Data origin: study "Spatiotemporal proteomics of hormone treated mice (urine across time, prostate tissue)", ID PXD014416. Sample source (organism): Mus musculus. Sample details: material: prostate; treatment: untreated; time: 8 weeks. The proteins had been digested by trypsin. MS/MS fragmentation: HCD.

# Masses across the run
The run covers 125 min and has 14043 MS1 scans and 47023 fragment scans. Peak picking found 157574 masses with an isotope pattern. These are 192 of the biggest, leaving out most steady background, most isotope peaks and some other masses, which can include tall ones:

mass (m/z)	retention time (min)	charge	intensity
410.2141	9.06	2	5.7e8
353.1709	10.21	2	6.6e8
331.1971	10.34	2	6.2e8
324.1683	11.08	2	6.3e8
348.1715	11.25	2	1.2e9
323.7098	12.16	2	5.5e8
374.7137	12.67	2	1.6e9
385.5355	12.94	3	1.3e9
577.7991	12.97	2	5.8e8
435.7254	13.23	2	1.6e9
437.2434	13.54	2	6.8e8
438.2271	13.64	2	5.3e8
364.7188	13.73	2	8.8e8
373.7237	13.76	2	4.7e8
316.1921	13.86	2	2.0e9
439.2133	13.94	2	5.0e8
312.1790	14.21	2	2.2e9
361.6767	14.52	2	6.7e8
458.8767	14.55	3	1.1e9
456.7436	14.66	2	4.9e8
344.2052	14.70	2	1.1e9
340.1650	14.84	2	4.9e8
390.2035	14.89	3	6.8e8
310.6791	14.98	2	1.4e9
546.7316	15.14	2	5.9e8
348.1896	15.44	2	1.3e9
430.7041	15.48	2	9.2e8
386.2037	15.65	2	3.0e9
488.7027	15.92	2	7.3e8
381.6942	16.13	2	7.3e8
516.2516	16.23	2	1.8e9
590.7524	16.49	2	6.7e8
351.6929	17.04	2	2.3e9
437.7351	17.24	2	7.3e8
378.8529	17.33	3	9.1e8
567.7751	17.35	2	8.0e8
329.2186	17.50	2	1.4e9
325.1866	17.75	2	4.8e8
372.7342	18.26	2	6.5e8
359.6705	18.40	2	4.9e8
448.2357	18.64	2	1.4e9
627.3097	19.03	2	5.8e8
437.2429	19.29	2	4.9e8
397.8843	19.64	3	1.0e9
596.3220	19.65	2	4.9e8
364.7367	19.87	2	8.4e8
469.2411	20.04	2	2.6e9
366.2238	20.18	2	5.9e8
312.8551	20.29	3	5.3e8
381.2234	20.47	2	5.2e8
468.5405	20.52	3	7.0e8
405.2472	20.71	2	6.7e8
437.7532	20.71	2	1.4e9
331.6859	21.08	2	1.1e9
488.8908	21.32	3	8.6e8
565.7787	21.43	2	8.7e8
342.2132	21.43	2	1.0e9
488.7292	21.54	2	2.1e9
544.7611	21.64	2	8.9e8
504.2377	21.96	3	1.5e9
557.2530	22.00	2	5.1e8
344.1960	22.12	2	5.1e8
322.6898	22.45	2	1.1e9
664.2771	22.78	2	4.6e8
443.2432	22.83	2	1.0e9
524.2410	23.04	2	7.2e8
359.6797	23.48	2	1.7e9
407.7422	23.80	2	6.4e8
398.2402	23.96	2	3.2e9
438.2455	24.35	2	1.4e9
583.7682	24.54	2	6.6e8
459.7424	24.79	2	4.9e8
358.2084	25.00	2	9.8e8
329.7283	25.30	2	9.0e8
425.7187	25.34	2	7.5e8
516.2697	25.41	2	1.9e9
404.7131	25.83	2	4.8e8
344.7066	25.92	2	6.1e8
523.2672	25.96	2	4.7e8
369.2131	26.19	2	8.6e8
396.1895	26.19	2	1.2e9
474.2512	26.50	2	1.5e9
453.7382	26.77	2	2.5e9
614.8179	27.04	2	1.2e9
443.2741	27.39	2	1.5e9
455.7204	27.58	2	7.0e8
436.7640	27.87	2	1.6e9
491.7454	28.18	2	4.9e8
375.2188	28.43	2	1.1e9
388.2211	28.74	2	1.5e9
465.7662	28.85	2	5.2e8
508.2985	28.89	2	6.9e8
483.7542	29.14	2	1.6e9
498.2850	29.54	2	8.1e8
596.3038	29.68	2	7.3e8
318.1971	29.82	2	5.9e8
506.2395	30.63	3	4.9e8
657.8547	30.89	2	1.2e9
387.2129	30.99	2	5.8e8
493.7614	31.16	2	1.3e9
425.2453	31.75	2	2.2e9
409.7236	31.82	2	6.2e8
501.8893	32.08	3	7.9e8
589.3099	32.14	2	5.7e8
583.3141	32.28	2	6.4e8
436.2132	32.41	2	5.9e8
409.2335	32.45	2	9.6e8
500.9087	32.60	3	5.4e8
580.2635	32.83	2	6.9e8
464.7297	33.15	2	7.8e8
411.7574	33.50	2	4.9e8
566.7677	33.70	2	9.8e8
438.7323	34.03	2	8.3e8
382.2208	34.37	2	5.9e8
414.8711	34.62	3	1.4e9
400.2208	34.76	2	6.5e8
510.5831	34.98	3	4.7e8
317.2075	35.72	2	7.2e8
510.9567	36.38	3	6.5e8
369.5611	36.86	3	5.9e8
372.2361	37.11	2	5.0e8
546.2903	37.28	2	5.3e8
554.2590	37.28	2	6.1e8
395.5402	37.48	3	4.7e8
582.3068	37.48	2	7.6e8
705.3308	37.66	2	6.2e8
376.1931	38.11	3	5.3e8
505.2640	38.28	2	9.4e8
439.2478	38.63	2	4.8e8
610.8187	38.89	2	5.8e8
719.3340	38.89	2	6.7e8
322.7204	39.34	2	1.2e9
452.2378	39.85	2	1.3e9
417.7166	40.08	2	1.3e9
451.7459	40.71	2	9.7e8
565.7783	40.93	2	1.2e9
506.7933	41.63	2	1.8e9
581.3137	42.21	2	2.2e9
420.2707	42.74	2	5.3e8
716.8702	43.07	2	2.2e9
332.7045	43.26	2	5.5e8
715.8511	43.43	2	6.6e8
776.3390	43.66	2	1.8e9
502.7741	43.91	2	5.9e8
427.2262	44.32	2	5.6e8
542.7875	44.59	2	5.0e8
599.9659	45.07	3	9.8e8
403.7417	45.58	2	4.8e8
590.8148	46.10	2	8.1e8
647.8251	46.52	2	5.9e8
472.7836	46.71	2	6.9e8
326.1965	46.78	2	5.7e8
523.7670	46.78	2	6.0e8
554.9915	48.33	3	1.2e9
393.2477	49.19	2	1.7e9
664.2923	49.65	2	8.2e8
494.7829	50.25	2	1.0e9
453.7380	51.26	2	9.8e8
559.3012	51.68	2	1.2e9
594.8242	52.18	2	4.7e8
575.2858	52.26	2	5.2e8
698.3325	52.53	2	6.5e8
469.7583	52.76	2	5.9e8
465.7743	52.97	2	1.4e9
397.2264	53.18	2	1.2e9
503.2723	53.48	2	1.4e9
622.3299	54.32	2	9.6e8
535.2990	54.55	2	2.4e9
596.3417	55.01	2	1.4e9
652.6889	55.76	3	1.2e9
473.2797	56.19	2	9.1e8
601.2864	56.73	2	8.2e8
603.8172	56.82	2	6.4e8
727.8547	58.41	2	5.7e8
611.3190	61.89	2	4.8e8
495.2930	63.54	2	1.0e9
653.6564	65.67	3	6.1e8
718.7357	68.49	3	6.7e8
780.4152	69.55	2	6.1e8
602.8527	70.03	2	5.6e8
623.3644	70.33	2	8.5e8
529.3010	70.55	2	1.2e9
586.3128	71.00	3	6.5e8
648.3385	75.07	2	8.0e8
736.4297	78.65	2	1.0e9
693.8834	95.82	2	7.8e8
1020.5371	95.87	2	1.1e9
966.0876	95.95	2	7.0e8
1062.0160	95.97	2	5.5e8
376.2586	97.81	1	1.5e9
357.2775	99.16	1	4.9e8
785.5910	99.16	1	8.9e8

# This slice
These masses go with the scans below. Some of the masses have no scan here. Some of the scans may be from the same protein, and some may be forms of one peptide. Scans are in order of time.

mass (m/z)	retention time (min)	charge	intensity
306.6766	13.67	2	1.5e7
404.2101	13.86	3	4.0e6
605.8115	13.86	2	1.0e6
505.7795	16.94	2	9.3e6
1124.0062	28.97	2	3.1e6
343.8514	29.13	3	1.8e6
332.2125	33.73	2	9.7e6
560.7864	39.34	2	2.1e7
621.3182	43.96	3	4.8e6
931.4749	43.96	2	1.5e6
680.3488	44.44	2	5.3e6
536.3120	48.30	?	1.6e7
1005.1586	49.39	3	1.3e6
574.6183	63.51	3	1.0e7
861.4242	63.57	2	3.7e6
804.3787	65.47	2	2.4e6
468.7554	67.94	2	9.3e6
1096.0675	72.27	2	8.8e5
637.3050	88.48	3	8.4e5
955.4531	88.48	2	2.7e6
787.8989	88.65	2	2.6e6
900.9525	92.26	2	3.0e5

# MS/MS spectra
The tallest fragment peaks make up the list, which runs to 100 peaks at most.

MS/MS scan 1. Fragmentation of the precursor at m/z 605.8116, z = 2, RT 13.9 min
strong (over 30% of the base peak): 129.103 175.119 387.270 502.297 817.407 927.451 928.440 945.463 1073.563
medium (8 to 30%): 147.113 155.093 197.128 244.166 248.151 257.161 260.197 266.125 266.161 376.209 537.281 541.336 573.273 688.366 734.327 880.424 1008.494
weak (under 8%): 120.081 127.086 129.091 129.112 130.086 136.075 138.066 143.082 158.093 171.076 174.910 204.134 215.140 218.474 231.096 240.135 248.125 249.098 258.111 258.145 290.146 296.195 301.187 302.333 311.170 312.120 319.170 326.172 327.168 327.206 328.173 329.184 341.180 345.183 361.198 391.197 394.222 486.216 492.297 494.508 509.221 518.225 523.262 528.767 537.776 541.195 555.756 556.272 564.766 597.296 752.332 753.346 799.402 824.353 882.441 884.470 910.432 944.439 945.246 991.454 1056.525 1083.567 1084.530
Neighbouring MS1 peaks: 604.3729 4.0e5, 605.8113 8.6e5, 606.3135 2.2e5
Annotation: {"175.119": "y1 +R", "387.270": "y3 +IV", "502.297": "y4 +D", "688.366": "y6 +AD", "817.407": "y7 +E", "945.463": "y8 +Q", "1073.563": "y9 +K", "537.281": "y9²⁺", "266.161": "b2 +HK", "394.222": "b3 +Q", "523.262": "b4 +E", "824.353": "b7 +ADD", "158.093": "y1-NH3", "257.161": "y2-NH3", "799.402": "y7-H2O", "927.451": "y8-H2O", "928.440": "y8-NH3", "1056.525": "y9-NH3", "528.767": "y9-NH3²⁺", "248.151": "b2-H2O", "376.209": "b3-H2O", "597.296": "p-NH3²⁺", "129.112": "immonium R"}
Candidate: HKQEADDIVR, probability 0.99
Protein: Laminin subunit gamma-1 (Lamc1, P02468)

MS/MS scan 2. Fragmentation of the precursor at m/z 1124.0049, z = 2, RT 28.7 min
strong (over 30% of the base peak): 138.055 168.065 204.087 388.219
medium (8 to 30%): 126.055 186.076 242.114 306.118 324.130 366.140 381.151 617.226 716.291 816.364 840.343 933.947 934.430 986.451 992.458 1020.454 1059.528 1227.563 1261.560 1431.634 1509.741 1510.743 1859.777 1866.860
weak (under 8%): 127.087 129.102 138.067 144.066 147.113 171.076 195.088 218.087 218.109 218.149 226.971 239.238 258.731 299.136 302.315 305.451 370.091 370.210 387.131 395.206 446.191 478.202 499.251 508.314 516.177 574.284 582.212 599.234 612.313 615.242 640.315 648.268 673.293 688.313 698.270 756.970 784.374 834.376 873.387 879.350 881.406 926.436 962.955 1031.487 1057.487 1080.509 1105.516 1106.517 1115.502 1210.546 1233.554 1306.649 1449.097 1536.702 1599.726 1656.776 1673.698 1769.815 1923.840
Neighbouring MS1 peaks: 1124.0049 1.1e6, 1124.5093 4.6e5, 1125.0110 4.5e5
Annotation: {"147.113": "y1 +K", "218.149": "y2 +A", "388.219": "y4 +P(+15.99)G", "574.284": "y6 +GE", "688.313": "y7 +N", "986.451": "y10 +P(+15.99)GQ", "1057.487": "y11 +A", "1227.563": "y13 +P(+15.99)G", "1599.726": "y17", "1656.776": "y18 +G", "1769.815": "y19 +P(+15.99)", "1866.860": "y20 +P", "933.947": "y20²⁺", "324.130": "b3 +GEH", "381.151": "b4 +G", "478.202": "b5 +P", "648.268": "b7 +P(+15.99)G", "816.364": "b9 +PA", "873.387": "b10 +G", "1020.454": "b11 +F", "1261.560": "b14 +P(+15.99)GA", "1431.634": "b16 +P(+15.99)G", "1673.698": "b18 +QN", "1859.777": "b20 +GE", "129.102": "y1-H2O", "370.210": "y4-H2O", "499.251": "y5-H2O", "1210.546": "y13-NH3", "306.118": "b3-H2O", "992.458": "a11", "1115.502": "p-NH3²⁺", "242.114": "int P(+15.99)GA", "299.136": "int P(+15.99)GQ"}
Candidate: GEHGPP(+15.99)GPAGFP(+15.99)GAP(+15.99)GQNGEP(+15.99)GAK, probability 0.75
Protein: Collagen alpha-1(III) chain (Col3a1, P08121), if the peptide is right

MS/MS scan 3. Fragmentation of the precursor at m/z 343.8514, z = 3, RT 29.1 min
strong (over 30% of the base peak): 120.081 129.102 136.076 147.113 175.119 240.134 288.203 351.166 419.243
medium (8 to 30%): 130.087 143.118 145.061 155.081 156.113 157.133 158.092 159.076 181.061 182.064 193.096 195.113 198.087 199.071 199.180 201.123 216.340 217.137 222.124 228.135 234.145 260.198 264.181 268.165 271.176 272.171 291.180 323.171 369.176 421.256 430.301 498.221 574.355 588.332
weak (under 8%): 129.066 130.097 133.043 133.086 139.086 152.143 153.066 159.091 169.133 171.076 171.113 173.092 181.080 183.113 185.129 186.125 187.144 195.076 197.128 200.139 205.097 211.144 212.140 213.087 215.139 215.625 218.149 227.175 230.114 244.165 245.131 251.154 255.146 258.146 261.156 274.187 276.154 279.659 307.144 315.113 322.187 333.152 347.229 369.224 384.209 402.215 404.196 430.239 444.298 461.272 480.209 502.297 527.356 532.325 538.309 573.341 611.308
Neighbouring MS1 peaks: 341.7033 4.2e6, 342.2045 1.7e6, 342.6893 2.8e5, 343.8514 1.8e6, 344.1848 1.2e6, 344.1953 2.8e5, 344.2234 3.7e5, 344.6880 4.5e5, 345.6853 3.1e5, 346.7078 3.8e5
Annotation: {"175.119": "y1 +R", "322.187": "y2 +F", "419.243": "y3 +P", "532.325": "y4 +I", "171.113": "b2 +GL", "268.165": "b3 +P", "498.221": "b5 +DD", "611.308": "b6 +I", "158.092": "y1-NH3", "402.215": "y3-NH3", "480.209": "b5-H2O", "143.118": "a2", "120.081": "immonium F"}
Candidate: GLPDDIPFR, probability 0.98
Protein: General transcription factor II-I repeat domain-containing protein 1 (Gtf2ird1, Q9JI57)

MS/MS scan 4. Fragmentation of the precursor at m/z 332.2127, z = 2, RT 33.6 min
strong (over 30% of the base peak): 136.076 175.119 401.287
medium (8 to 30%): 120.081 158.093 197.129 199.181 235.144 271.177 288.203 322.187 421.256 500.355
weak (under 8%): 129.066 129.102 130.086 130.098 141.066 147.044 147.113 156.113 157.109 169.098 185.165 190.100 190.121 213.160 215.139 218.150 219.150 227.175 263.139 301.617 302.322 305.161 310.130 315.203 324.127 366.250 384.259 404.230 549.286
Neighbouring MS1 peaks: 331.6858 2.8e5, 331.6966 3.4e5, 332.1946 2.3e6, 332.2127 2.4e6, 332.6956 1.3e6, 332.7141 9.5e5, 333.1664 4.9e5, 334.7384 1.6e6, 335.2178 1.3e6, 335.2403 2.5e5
Annotation: no ion series assigned
Candidate: no confident match

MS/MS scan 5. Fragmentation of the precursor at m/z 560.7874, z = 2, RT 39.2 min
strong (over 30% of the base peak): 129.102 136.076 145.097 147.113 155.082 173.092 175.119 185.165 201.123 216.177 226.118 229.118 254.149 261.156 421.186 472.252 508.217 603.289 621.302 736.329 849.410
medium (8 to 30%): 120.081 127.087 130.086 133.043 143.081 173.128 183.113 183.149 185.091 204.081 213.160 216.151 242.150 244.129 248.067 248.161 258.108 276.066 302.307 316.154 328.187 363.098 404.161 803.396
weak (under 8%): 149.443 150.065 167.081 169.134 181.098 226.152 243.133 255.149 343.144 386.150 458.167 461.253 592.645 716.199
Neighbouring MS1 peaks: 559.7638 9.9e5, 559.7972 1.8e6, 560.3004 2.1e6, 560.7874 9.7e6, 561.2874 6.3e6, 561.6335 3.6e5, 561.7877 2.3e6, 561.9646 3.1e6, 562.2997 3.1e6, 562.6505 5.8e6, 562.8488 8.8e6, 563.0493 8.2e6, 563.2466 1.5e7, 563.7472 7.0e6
Annotation: {"147.113": "y1 +K", "261.156": "y2 +N", "421.186": "y3 +C(+57.02)", "508.217": "y4 +S", "621.302": "y5 +L", "736.329": "y6 +D", "849.410": "y7 +L", "173.092": "b2 +AT", "129.102": "y1-H2O", "130.086": "y1-NH3", "244.129": "y2-NH3", "404.161": "y3-NH3", "603.289": "y5-H2O", "155.082": "b2-H2O", "254.149": "b3-H2O", "145.097": "a2", "173.128": "int TV-CO", "183.113": "int TV-H2O", "185.165": "int VL-CO", "201.123": "int TV", "213.160": "int VL", "229.118": "int LD", "328.187": "int VLD", "133.043": "immonium C(cam)"}
Candidate: ATVLDLSC(+57.02)NK, probability 0.99
Protein: Leucine-rich repeat-containing protein 59 (Lrrc59, Q922Q8)

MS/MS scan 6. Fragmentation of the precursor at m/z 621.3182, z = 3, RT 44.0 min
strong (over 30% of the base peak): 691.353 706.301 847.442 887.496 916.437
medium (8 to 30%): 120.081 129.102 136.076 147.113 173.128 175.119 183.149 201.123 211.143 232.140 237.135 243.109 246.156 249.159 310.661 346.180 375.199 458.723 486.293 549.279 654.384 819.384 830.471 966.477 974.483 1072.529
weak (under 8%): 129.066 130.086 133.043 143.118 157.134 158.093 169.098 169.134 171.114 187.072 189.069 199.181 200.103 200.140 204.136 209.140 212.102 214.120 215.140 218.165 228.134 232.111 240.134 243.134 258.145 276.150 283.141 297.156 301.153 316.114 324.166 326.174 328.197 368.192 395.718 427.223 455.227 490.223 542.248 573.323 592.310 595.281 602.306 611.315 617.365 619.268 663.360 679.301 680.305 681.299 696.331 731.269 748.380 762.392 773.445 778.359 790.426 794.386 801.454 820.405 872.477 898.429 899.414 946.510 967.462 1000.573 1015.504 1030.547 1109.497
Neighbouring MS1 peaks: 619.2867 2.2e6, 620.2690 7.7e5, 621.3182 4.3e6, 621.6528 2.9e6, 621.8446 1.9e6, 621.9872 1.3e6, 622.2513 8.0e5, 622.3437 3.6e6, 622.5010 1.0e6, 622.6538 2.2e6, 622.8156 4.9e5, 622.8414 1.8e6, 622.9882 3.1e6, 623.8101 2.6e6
Annotation: {"175.119": "y1 +R", "246.156": "y2 +A", "375.199": "y3 +E", "490.223": "y4 +D", "619.268": "y5 +E", "706.301": "y6 +S", "819.384": "y7 +L", "916.437": "y8 +P", "458.723": "y8²⁺", "1015.504": "y9 +V", "1072.529": "y10 +G", "237.135": "b2 +HV", "324.166": "b3 +S", "549.279": "b6 +PAG", "310.661": "b7²⁺ +A", "691.353": "b8 +A", "346.180": "b8²⁺", "790.426": "b9 +V", "395.718": "b9²⁺", "847.442": "b10 +G", "946.510": "b11 +V", "158.093": "y1-NH3", "898.429": "y8-H2O", "899.414": "y8-NH3", "602.306": "b7-H2O", "209.140": "a2", "663.360": "a8", "129.066": "int AG", "143.118": "int AV-CO", "169.098": "int PA", "171.114": "int AV", "173.128": "int LS-CO", "183.149": "int PL-CO", "200.103": "int AGA", "201.123": "int LS", "211.143": "int PL", "228.134": "int AVG", "297.156": "int PAGA", "316.114": "int DEA", "368.192": "int PAGAA", "542.248": "int PLSED"}
Candidate: HVSPAGAAVGVPLSEDEAR, probability 0.99
Protein: Bifunctional purine biosynthesis protein ATIC (Atic, Q9CWJ9)

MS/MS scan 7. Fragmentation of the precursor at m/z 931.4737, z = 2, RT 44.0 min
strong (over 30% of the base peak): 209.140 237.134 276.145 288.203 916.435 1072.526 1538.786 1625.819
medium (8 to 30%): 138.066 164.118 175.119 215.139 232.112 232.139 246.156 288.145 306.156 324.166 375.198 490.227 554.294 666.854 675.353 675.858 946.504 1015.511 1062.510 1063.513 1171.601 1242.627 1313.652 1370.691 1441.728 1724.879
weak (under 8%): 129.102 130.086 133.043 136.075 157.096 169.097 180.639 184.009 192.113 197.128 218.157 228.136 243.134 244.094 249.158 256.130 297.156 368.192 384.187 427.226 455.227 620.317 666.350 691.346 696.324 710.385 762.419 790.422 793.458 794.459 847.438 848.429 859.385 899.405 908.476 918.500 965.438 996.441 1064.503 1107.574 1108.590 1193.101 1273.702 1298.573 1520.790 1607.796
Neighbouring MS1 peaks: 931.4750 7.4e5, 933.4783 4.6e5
Same neutral mass as scan 6, in a different charge state and at about the same time. The peaks in common include scan 6's b11, y1, y2, y3, y4, y8, y9 and y10.
Annotation: {"175.119": "y1 +R", "246.156": "y2 +A", "375.198": "y3 +E", "490.227": "y4 +D", "916.435": "y8", "1015.511": "y9 +V", "1072.526": "y10 +G", "1171.601": "y11 +V", "1242.627": "y12 +A", "1313.652": "y13 +A", "1370.691": "y14 +G", "1441.728": "y15 +A", "1538.786": "y16 +P", "1625.819": "y17 +S", "1724.879": "y18 +V", "237.134": "b2 +HV", "324.166": "b3 +S", "620.317": "b7", "691.346": "b8 +A", "790.422": "b9 +V", "847.438": "b10 +G", "946.504": "b11 +V", "899.405": "y8-NH3", "1520.790": "y16-H2O", "1607.796": "y17-H2O", "306.156": "b3-H2O", "209.140": "a2", "129.102": "int VG-CO", "157.096": "int VG", "169.097": "int PA", "197.128": "int VP", "228.136": "int AVG", "256.130": "int SPA", "297.156": "int PAGA", "368.192": "int PAGAA"}
Candidate: HVSPAGAAVGVPLSEDEAR, probability 0.99
Protein: Bifunctional purine biosynthesis protein ATIC (Atic, Q9CWJ9)

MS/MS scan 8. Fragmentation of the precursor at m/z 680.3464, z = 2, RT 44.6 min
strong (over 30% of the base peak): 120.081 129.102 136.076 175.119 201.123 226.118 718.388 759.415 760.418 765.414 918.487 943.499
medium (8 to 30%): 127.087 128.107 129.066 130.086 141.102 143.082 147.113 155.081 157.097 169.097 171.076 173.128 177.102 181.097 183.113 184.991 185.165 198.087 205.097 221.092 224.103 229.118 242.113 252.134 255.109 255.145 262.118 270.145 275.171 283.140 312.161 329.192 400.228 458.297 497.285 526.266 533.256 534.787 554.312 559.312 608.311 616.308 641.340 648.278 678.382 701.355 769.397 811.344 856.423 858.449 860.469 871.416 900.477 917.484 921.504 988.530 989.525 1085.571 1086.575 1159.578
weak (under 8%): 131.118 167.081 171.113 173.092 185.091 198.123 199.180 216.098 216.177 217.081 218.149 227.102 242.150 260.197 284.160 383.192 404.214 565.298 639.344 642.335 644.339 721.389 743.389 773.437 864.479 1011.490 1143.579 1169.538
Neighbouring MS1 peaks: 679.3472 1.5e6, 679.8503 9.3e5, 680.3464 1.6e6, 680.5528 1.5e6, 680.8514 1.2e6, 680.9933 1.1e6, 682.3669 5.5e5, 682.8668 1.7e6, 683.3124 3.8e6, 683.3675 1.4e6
Annotation: {"175.119": "y1 +R", "329.192": "y3 +GP", "400.228": "y4 +A", "497.285": "y5 +P", "554.312": "y6 +G", "765.414": "y9 +GGP", "921.504": "y10 +R", "155.081": "b2 +GP", "252.134": "b3 +P", "255.145": "y2-NH3", "312.161": "y3-NH3", "642.335": "y14-H2O²⁺", "127.087": "a2"}
Candidate: GPPGERGGPGPAGPR with an M+1 precursor, probability 0.80; alternatively VTSEPQPGFLER, probability 0.05
Protein: Collagen alpha-1(III) chain (Col3a1, P08121), if the peptide is right

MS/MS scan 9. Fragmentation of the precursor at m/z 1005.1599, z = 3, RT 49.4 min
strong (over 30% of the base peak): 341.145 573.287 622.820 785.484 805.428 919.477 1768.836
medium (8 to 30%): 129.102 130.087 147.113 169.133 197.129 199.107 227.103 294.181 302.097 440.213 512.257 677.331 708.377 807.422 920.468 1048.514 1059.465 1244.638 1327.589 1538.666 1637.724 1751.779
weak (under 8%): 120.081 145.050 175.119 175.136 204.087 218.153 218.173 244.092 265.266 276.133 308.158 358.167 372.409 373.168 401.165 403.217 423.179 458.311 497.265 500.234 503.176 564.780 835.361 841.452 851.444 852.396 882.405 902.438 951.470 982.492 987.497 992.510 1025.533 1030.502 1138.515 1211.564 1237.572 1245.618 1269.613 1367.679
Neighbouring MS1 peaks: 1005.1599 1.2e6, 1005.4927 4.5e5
Annotation: no ion series assigned
Candidate: no confident match

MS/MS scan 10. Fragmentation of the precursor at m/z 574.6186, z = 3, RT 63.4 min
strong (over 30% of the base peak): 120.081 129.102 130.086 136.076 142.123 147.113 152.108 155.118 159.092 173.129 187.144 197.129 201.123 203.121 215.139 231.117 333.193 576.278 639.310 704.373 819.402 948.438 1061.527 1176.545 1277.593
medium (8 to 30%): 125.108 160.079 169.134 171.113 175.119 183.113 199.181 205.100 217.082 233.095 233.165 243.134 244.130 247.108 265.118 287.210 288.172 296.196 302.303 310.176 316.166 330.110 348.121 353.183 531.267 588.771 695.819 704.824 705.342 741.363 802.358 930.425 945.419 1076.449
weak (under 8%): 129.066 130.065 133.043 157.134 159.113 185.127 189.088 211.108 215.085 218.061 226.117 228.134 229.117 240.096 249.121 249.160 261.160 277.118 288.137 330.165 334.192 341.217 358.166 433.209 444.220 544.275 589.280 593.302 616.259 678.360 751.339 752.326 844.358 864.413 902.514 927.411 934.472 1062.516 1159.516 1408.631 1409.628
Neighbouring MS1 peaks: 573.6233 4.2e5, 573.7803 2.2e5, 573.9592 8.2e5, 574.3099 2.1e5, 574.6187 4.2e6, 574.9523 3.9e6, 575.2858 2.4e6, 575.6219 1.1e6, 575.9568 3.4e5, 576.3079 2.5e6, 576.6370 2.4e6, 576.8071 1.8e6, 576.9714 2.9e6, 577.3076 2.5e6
Annotation: {"147.113": "y1 +K", "333.193": "y2 +W", "576.278": "y4 +NE", "704.373": "y5 +K", "819.402": "y6 +D", "948.438": "y7 +E", "1061.527": "y8 +L", "531.267": "y8²⁺", "1176.545": "y9 +D", "588.771": "y9²⁺", "1277.593": "y10 +T", "639.310": "y10²⁺", "1408.631": "y11 +M", "704.824": "y11²⁺", "215.139": "b2 +LT", "129.102": "y1-H2O", "130.086": "y1-NH3", "316.166": "y2-NH3", "444.220": "y3-H2O", "930.425": "y7-H2O", "1159.516": "y9-NH3", "695.819": "y11-H2O²⁺", "197.129": "b2-H2O", "296.196": "b3-H2O", "187.144": "a2", "330.110": "int MTD-H2O", "330.165": "int TDL", "348.121": "int MTD", "433.209": "int TVMT", "159.092": "immonium W", "1409.628": "y11 iso1"}
Candidate: LTVMTDLEDKNEWK, probability 0.99
Protein: Vesicular integral-membrane protein VIP36 (Lman2, Q9DBH5)

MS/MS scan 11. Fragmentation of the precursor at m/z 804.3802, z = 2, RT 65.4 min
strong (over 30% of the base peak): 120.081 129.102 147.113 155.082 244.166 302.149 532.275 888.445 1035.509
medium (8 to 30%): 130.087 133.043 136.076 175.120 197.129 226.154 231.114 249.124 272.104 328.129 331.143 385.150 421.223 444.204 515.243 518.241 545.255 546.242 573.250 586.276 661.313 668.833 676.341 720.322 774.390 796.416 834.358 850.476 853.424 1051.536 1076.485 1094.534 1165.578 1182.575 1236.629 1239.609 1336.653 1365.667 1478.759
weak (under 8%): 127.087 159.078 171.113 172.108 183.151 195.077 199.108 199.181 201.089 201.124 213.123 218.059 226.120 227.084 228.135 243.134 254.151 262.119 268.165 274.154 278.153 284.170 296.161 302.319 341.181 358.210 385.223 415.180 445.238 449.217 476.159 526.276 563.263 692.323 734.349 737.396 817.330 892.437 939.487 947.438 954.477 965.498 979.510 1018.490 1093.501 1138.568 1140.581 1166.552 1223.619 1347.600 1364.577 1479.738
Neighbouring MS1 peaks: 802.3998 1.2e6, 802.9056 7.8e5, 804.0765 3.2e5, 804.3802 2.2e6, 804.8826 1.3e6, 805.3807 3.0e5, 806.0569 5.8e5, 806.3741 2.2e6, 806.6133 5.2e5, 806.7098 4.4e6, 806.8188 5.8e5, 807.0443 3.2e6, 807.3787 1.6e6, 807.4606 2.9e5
Annotation: {"147.113": "y1 +K", "244.166": "y2 +P", "358.210": "y3 +N", "445.238": "y4 +S", "532.275": "y5 +S", "661.313": "y6 +E", "774.390": "y7 +L", "888.445": "y8 +N", "1035.509": "y9 +F", "1182.575": "y10 +F", "1239.609": "y11 +G", "1336.653": "y12 +P", "668.833": "y12²⁺", "272.104": "b2 +C(+39.99)K", "573.250": "b5 +PGF", "720.322": "b6 +F", "834.358": "b7 +N", "947.438": "b8 +L", "1076.485": "b9 +E", "1364.577": "b12 +SSN", "129.102": "y1-H2O", "130.087": "y1-NH3", "226.154": "y2-H2O", "341.181": "y3-NH3", "515.243": "y5-NH3", "1018.490": "y9-NH3", "817.330": "b7-NH3", "545.255": "a5", "692.323": "a6", "302.149": "int PGF", "449.217": "int PGFF", "563.263": "int PGFFN", "676.341": "int PGFFNL", "120.081": "immonium F"}
Candidate: C(+39.99)KPGFFNLESSNPK, probability 0.75
Protein: Laminin subunit gamma-1 (Lamc1, P02468), if the peptide is right

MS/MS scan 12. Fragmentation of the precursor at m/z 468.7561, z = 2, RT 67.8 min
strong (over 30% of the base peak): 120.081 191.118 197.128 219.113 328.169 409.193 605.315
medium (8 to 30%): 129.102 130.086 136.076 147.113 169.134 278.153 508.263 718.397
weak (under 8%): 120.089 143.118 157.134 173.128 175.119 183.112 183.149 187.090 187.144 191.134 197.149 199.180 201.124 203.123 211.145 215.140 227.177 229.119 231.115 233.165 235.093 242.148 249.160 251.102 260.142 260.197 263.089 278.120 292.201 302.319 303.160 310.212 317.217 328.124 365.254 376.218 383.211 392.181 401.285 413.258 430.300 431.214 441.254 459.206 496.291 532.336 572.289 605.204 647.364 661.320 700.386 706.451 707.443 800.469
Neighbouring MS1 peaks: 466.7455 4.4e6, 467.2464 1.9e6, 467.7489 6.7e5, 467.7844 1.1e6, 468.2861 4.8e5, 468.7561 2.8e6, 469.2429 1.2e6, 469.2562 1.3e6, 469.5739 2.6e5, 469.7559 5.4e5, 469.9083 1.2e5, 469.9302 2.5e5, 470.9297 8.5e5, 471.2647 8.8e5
Annotation: {"147.113": "y1 +K", "278.153": "y2 +M", "409.193": "y3 +M", "508.263": "y4 +V", "605.315": "y5 +P", "303.160": "y5²⁺", "718.397": "y6 +L", "219.113": "b2 +AF", "129.102": "y1-H2O", "130.086": "y1-NH3", "260.142": "y2-H2O", "191.118": "a2", "169.134": "int PV-CO", "183.149": "int LP-CO", "197.128": "int PV", "203.123": "int VM-CO", "211.145": "int LP", "231.115": "int VM", "235.093": "int MM-CO", "263.089": "int MM", "310.212": "int LPV", "328.169": "int PVM", "441.254": "int LPVM", "459.206": "int PVMM", "120.081": "immonium F"}
Candidate: AFLPVMMK, probability 0.99
Protein: Estradiol 17-beta-dehydrogenase 11 (Hsd17b11, Q9EQ06)
Further peaks fit a co-eluting peptide: LDYILGLK [z=2] - b2 229.119, y2 260.197, y3 317.217, b3 392.181, y4 430.300, y6 706.451

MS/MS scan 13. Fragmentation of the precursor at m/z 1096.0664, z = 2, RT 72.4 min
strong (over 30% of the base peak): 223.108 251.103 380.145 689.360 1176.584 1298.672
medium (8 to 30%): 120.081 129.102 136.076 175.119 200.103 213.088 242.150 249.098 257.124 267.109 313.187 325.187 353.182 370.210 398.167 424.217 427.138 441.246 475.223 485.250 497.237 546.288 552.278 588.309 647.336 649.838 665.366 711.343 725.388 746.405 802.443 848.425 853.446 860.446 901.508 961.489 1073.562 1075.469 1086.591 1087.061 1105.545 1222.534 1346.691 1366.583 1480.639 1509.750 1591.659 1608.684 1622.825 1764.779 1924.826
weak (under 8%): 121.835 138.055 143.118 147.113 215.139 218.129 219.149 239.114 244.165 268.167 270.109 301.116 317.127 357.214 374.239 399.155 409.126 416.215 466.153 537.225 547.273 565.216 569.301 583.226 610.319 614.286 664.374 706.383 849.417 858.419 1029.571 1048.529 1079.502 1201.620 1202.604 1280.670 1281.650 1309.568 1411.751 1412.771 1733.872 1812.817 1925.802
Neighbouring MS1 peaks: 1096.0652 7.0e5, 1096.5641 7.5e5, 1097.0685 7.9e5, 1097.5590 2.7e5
Annotation: {"147.113": "y1 +K", "374.239": "y3 +QV", "546.288": "y5 +GD", "647.336": "y6 +T", "746.405": "y7 +V", "860.446": "y8 +N", "961.489": "y9 +T", "1048.529": "y10 +S", "1105.545": "y11 +G", "1176.584": "y12 +A", "1346.691": "y14 +GI", "1509.750": "y15 +Y", "1622.825": "y16 +L", "200.103": "b2 +QA", "257.124": "b3 +G", "370.210": "b4 +I", "441.246": "b5 +A", "569.301": "b6 +Q", "1086.591": "b11", "129.102": "y1-H2O", "357.214": "y3-NH3", "1733.872": "y17-NH3", "239.114": "b3-H2O", "353.182": "b4-NH3", "424.217": "b5-NH3", "552.278": "b6-NH3", "664.374": "b7-H2O", "665.366": "b7-NH3", "1087.061": "p-H2O²⁺", "242.150": "int AGI", "301.116": "int GDQ", "313.187": "int IAQ", "416.215": "int TNVT", "136.076": "immonium Y"}
Candidate: QAGIAQLYGIAGSTNVTGDQVK, probability 0.99
Protein: Fructose-1,6-bisphosphatase 1 (Fbp1, Q9QXD6)

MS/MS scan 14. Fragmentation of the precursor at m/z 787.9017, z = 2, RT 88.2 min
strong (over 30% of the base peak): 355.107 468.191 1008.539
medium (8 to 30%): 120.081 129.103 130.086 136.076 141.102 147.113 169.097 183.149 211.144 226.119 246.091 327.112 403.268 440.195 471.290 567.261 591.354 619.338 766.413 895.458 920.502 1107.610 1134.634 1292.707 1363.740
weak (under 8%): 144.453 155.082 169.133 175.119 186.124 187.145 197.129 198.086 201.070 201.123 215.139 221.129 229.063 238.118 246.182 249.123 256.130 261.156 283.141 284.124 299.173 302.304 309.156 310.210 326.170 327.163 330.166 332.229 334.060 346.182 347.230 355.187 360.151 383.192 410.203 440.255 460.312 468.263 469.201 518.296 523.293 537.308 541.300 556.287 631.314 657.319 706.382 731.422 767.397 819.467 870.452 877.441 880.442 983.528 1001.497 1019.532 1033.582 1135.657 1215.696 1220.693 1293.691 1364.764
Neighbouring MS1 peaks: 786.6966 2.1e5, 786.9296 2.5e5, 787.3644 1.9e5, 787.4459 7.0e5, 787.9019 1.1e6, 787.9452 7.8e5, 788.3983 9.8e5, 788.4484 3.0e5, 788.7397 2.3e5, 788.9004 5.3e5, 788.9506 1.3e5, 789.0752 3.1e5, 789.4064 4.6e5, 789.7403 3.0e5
Annotation: {"147.113": "y1 +K", "332.229": "y3 +GK", "403.268": "y4 +A", "518.296": "y5 +D", "619.338": "y6 +T", "766.413": "y7 +F", "895.458": "y8 +E", "1008.539": "y9 +L", "1107.610": "y10 +V", "1220.693": "y11 +L", "355.107": "b3 +C(+57.02)N(-17.03)P", "468.191": "b4 +L", "567.261": "b5 +V", "129.103": "y1-H2O", "130.086": "y1-NH3", "877.441": "y8-H2O", "327.112": "a3", "440.195": "a4", "183.149": "int PL-CO", "186.124": "int GK", "211.144": "int PL", "221.129": "int FT-CO", "249.123": "int FT", "120.081": "immonium F"}
Candidate: C(+57.02)N(-17.03)PLVLEFTDAGKK, probability 0.75
Protein: MLV-related proviral Env polyprotein (P10404), if the peptide is right

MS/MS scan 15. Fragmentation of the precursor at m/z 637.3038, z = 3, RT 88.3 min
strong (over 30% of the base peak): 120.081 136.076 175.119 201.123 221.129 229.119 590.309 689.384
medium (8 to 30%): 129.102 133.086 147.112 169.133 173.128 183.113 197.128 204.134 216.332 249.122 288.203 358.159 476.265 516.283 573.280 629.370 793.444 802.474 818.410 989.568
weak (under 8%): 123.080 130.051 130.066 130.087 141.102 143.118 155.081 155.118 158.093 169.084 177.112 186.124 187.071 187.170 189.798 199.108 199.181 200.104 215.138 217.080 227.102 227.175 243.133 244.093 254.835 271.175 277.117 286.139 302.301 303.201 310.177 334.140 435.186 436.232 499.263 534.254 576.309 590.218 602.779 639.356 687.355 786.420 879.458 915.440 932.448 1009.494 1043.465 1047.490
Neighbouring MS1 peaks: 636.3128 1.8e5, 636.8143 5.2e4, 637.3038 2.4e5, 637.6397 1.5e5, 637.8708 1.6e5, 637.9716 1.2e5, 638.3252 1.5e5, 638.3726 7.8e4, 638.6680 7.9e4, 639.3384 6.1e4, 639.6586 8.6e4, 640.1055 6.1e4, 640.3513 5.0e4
Annotation: {"175.119": "y1 +R", "288.203": "y2 +L", "476.265": "y4 +GM", "590.309": "y5 +N", "689.384": "y6 +V", "818.410": "y7 +E", "932.448": "y8 +N", "1047.490": "y9 +D", "249.122": "b2 +TF", "435.186": "b4 +GE", "534.254": "b5 +V", "158.093": "y1-NH3", "271.175": "y2-NH3", "573.280": "y5-NH3", "915.440": "y8-NH3", "221.129": "a2", "286.139": "int GEV", "334.140": "int FGE", "120.081": "immonium F"}
Candidate: TFGEVTDLDNEVNGMLR, probability 0.99
Protein: Laminin subunit gamma-1 (Lamc1, P02468)

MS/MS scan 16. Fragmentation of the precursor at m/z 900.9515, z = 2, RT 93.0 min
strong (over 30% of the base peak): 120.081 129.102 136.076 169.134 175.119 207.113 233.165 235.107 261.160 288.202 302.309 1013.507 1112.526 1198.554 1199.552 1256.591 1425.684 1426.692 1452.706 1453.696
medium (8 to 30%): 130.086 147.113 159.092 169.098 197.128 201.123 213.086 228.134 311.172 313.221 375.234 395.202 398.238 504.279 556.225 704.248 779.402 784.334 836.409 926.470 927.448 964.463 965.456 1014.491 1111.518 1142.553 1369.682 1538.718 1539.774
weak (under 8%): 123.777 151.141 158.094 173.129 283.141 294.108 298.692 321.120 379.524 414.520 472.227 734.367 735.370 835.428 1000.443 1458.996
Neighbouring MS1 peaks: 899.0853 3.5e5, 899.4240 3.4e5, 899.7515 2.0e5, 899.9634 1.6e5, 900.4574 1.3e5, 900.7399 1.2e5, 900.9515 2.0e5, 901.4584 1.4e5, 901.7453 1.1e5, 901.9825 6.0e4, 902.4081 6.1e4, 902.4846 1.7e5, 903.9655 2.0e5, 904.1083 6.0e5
Annotation: no ion series assigned
Candidate: no peptide assigned

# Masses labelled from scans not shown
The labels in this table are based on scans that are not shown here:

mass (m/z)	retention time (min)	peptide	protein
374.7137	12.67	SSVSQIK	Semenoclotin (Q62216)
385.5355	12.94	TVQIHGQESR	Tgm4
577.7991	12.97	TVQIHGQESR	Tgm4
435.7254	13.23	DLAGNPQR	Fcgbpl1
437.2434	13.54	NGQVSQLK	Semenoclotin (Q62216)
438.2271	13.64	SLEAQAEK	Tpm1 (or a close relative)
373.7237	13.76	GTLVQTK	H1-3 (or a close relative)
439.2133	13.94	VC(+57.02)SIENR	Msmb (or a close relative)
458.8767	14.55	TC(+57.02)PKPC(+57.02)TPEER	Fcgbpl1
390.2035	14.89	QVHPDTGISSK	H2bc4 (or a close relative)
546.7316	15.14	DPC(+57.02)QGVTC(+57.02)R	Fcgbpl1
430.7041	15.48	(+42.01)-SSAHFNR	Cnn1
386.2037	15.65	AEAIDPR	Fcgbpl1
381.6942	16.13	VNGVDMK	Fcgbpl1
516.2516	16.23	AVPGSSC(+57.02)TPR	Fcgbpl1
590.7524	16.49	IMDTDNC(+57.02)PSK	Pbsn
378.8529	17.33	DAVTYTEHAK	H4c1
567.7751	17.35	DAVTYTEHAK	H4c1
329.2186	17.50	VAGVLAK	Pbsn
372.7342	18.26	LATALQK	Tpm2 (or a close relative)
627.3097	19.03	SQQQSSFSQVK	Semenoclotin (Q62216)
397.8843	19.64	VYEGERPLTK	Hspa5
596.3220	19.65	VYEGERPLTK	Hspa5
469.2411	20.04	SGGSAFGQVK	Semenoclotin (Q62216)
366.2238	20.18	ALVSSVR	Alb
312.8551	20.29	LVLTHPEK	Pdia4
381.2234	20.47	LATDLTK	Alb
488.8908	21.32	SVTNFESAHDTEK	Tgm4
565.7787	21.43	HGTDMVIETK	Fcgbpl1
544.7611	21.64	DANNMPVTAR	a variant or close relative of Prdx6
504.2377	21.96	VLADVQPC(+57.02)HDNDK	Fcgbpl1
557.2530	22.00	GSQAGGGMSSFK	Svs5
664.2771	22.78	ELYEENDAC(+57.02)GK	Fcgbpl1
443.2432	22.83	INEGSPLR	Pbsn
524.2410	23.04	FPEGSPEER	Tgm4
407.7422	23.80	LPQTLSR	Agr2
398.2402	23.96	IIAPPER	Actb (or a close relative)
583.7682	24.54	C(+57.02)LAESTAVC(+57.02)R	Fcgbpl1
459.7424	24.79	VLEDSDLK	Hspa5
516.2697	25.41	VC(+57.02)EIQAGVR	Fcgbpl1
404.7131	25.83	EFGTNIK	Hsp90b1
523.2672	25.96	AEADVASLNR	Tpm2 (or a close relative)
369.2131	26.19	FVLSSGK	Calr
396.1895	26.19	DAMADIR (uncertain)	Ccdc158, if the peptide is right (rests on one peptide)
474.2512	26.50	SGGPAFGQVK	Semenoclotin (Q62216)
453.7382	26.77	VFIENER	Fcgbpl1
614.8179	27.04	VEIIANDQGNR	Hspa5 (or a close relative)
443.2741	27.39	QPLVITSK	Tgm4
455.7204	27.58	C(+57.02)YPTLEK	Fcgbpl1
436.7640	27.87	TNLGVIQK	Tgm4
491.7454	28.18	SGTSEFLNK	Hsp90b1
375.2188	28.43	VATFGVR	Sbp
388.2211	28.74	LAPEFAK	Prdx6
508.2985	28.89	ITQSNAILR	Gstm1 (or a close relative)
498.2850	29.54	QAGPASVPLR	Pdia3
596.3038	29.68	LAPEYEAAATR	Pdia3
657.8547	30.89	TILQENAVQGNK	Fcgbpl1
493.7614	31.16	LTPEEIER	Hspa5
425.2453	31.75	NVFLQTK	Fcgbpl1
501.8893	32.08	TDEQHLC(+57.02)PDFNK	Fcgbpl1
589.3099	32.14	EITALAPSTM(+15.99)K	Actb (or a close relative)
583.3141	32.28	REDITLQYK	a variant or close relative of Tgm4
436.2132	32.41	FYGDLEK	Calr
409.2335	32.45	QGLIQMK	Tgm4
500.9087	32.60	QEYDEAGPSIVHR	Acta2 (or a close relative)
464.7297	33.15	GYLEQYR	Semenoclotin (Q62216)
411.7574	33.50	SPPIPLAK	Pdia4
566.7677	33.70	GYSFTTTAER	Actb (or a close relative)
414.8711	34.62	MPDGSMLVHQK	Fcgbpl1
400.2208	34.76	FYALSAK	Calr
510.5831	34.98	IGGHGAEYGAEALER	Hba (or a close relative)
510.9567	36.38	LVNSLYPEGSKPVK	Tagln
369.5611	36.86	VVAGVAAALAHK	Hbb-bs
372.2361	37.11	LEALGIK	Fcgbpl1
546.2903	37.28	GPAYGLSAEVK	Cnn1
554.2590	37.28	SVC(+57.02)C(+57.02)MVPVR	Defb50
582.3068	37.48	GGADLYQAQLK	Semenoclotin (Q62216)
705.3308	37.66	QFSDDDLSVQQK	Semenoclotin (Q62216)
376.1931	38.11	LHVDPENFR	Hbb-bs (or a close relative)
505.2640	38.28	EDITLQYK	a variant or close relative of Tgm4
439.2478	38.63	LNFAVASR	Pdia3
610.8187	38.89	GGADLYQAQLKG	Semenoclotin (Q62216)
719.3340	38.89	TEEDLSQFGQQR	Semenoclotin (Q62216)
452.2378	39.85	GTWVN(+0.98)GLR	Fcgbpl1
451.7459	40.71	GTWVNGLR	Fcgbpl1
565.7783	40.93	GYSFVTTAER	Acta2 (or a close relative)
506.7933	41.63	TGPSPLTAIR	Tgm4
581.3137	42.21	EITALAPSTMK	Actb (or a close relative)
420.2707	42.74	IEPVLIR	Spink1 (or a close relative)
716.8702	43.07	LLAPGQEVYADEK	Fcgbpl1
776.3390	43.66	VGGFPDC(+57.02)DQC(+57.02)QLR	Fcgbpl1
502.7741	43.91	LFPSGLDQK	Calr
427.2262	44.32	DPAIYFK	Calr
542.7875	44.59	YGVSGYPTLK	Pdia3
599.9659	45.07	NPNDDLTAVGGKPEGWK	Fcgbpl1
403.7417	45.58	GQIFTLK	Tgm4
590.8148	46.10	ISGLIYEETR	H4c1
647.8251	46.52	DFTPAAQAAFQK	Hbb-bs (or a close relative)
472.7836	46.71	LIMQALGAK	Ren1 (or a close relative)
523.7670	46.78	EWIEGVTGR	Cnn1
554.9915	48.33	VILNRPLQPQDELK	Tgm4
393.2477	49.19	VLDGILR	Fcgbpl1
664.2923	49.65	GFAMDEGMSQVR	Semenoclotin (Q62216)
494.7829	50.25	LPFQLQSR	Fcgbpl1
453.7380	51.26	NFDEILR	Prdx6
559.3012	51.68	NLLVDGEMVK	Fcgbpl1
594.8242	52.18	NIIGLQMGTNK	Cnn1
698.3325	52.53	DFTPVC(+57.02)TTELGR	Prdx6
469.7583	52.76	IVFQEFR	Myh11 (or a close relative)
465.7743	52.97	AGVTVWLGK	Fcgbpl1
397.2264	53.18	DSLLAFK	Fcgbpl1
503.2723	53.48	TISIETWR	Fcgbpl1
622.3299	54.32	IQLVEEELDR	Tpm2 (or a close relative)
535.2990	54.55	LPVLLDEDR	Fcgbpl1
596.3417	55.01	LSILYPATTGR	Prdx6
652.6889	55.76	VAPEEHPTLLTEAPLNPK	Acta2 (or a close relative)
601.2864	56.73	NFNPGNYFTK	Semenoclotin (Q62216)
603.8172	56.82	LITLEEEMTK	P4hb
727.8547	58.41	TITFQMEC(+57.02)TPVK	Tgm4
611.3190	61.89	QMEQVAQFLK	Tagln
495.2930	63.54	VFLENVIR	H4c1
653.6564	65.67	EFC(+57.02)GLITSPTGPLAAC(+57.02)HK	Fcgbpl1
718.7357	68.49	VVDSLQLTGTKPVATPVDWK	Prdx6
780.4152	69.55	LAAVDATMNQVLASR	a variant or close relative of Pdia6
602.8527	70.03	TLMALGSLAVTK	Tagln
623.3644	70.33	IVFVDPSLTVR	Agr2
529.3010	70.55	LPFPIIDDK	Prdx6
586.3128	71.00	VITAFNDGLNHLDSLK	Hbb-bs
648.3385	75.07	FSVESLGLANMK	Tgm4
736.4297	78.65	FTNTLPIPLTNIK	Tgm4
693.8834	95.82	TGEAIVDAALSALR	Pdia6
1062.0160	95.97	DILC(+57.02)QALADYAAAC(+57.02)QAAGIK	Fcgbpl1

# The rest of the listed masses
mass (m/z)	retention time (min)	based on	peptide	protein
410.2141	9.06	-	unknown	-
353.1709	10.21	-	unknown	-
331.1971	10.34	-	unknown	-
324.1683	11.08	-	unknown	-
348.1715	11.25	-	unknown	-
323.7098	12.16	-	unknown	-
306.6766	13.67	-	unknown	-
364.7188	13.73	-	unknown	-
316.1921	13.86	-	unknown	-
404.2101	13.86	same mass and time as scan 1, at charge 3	HKQEADDIVR	Lamc1
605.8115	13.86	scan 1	HKQEADDIVR	Lamc1
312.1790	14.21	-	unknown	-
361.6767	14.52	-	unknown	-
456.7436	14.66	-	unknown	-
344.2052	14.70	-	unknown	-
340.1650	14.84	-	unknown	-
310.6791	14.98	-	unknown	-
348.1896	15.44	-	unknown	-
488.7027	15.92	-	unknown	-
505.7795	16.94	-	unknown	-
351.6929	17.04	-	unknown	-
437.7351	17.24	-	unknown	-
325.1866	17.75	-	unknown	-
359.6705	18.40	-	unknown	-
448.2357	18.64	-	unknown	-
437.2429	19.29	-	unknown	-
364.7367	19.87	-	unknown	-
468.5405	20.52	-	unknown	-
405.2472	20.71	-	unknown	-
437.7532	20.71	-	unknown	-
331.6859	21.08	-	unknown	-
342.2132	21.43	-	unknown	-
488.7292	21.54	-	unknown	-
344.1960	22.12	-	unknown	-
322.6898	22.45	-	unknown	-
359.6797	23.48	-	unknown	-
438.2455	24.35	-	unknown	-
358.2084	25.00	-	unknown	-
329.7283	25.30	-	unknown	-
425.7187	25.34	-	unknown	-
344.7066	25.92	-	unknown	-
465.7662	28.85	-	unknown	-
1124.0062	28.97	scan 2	GEHGPP(+15.99)GPAGFP(+15.99)GAP(+15.99)GQNGEP(+15.99)GAK (uncertain)	Col3a1, if the peptide is right
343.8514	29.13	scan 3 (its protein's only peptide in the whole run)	GLPDDIPFR	Gtf2ird1 (rests on one peptide)
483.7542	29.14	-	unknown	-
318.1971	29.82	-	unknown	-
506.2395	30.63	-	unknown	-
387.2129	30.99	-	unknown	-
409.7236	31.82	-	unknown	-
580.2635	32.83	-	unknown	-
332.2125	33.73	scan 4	unknown	-
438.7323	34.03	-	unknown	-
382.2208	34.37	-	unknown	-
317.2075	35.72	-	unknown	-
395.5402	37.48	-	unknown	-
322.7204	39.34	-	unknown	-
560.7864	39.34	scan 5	ATVLDLSC(+57.02)NK	Lrrc59
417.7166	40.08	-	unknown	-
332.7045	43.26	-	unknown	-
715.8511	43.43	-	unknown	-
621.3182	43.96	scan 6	HVSPAGAAVGVPLSEDEAR	Atic
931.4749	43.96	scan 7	HVSPAGAAVGVPLSEDEAR	Atic
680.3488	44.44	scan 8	GPPGERGGPGPAGPR with an M+1 precursor (uncertain)	Col3a1, if the peptide is right
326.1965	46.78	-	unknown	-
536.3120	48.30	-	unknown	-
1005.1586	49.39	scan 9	unknown	-
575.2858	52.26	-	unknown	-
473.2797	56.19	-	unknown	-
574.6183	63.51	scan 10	LTVMTDLEDKNEWK	Lman2
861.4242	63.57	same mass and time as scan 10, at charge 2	LTVMTDLEDKNEWK	Lman2
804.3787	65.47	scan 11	C(+39.99)KPGFFNLESSNPK (uncertain)	Lamc1, if the peptide is right
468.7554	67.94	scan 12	AFLPVMMK	Hsd17b11
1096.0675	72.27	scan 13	QAGIAQLYGIAGSTNVTGDQVK	Fbp1
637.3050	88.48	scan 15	TFGEVTDLDNEVNGMLR	Lamc1
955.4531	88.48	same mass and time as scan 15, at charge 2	TFGEVTDLDNEVNGMLR	Lamc1
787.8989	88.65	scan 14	C(+57.02)N(-17.03)PLVLEFTDAGKK (uncertain)	MLV-related proviral Env polyprotein (P10404), if the peptide is right
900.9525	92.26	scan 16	unknown	-
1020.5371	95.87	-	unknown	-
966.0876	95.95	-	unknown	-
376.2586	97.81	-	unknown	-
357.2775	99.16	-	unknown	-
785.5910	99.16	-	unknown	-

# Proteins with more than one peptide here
- Scans 1 and 15: 2 peptides of Laminin subunit gamma-1 (Lamc1, P02468). These scans cover residues 1188-1197 and 1448-1464 of its 1607 residues. Scan 11 may belong here too.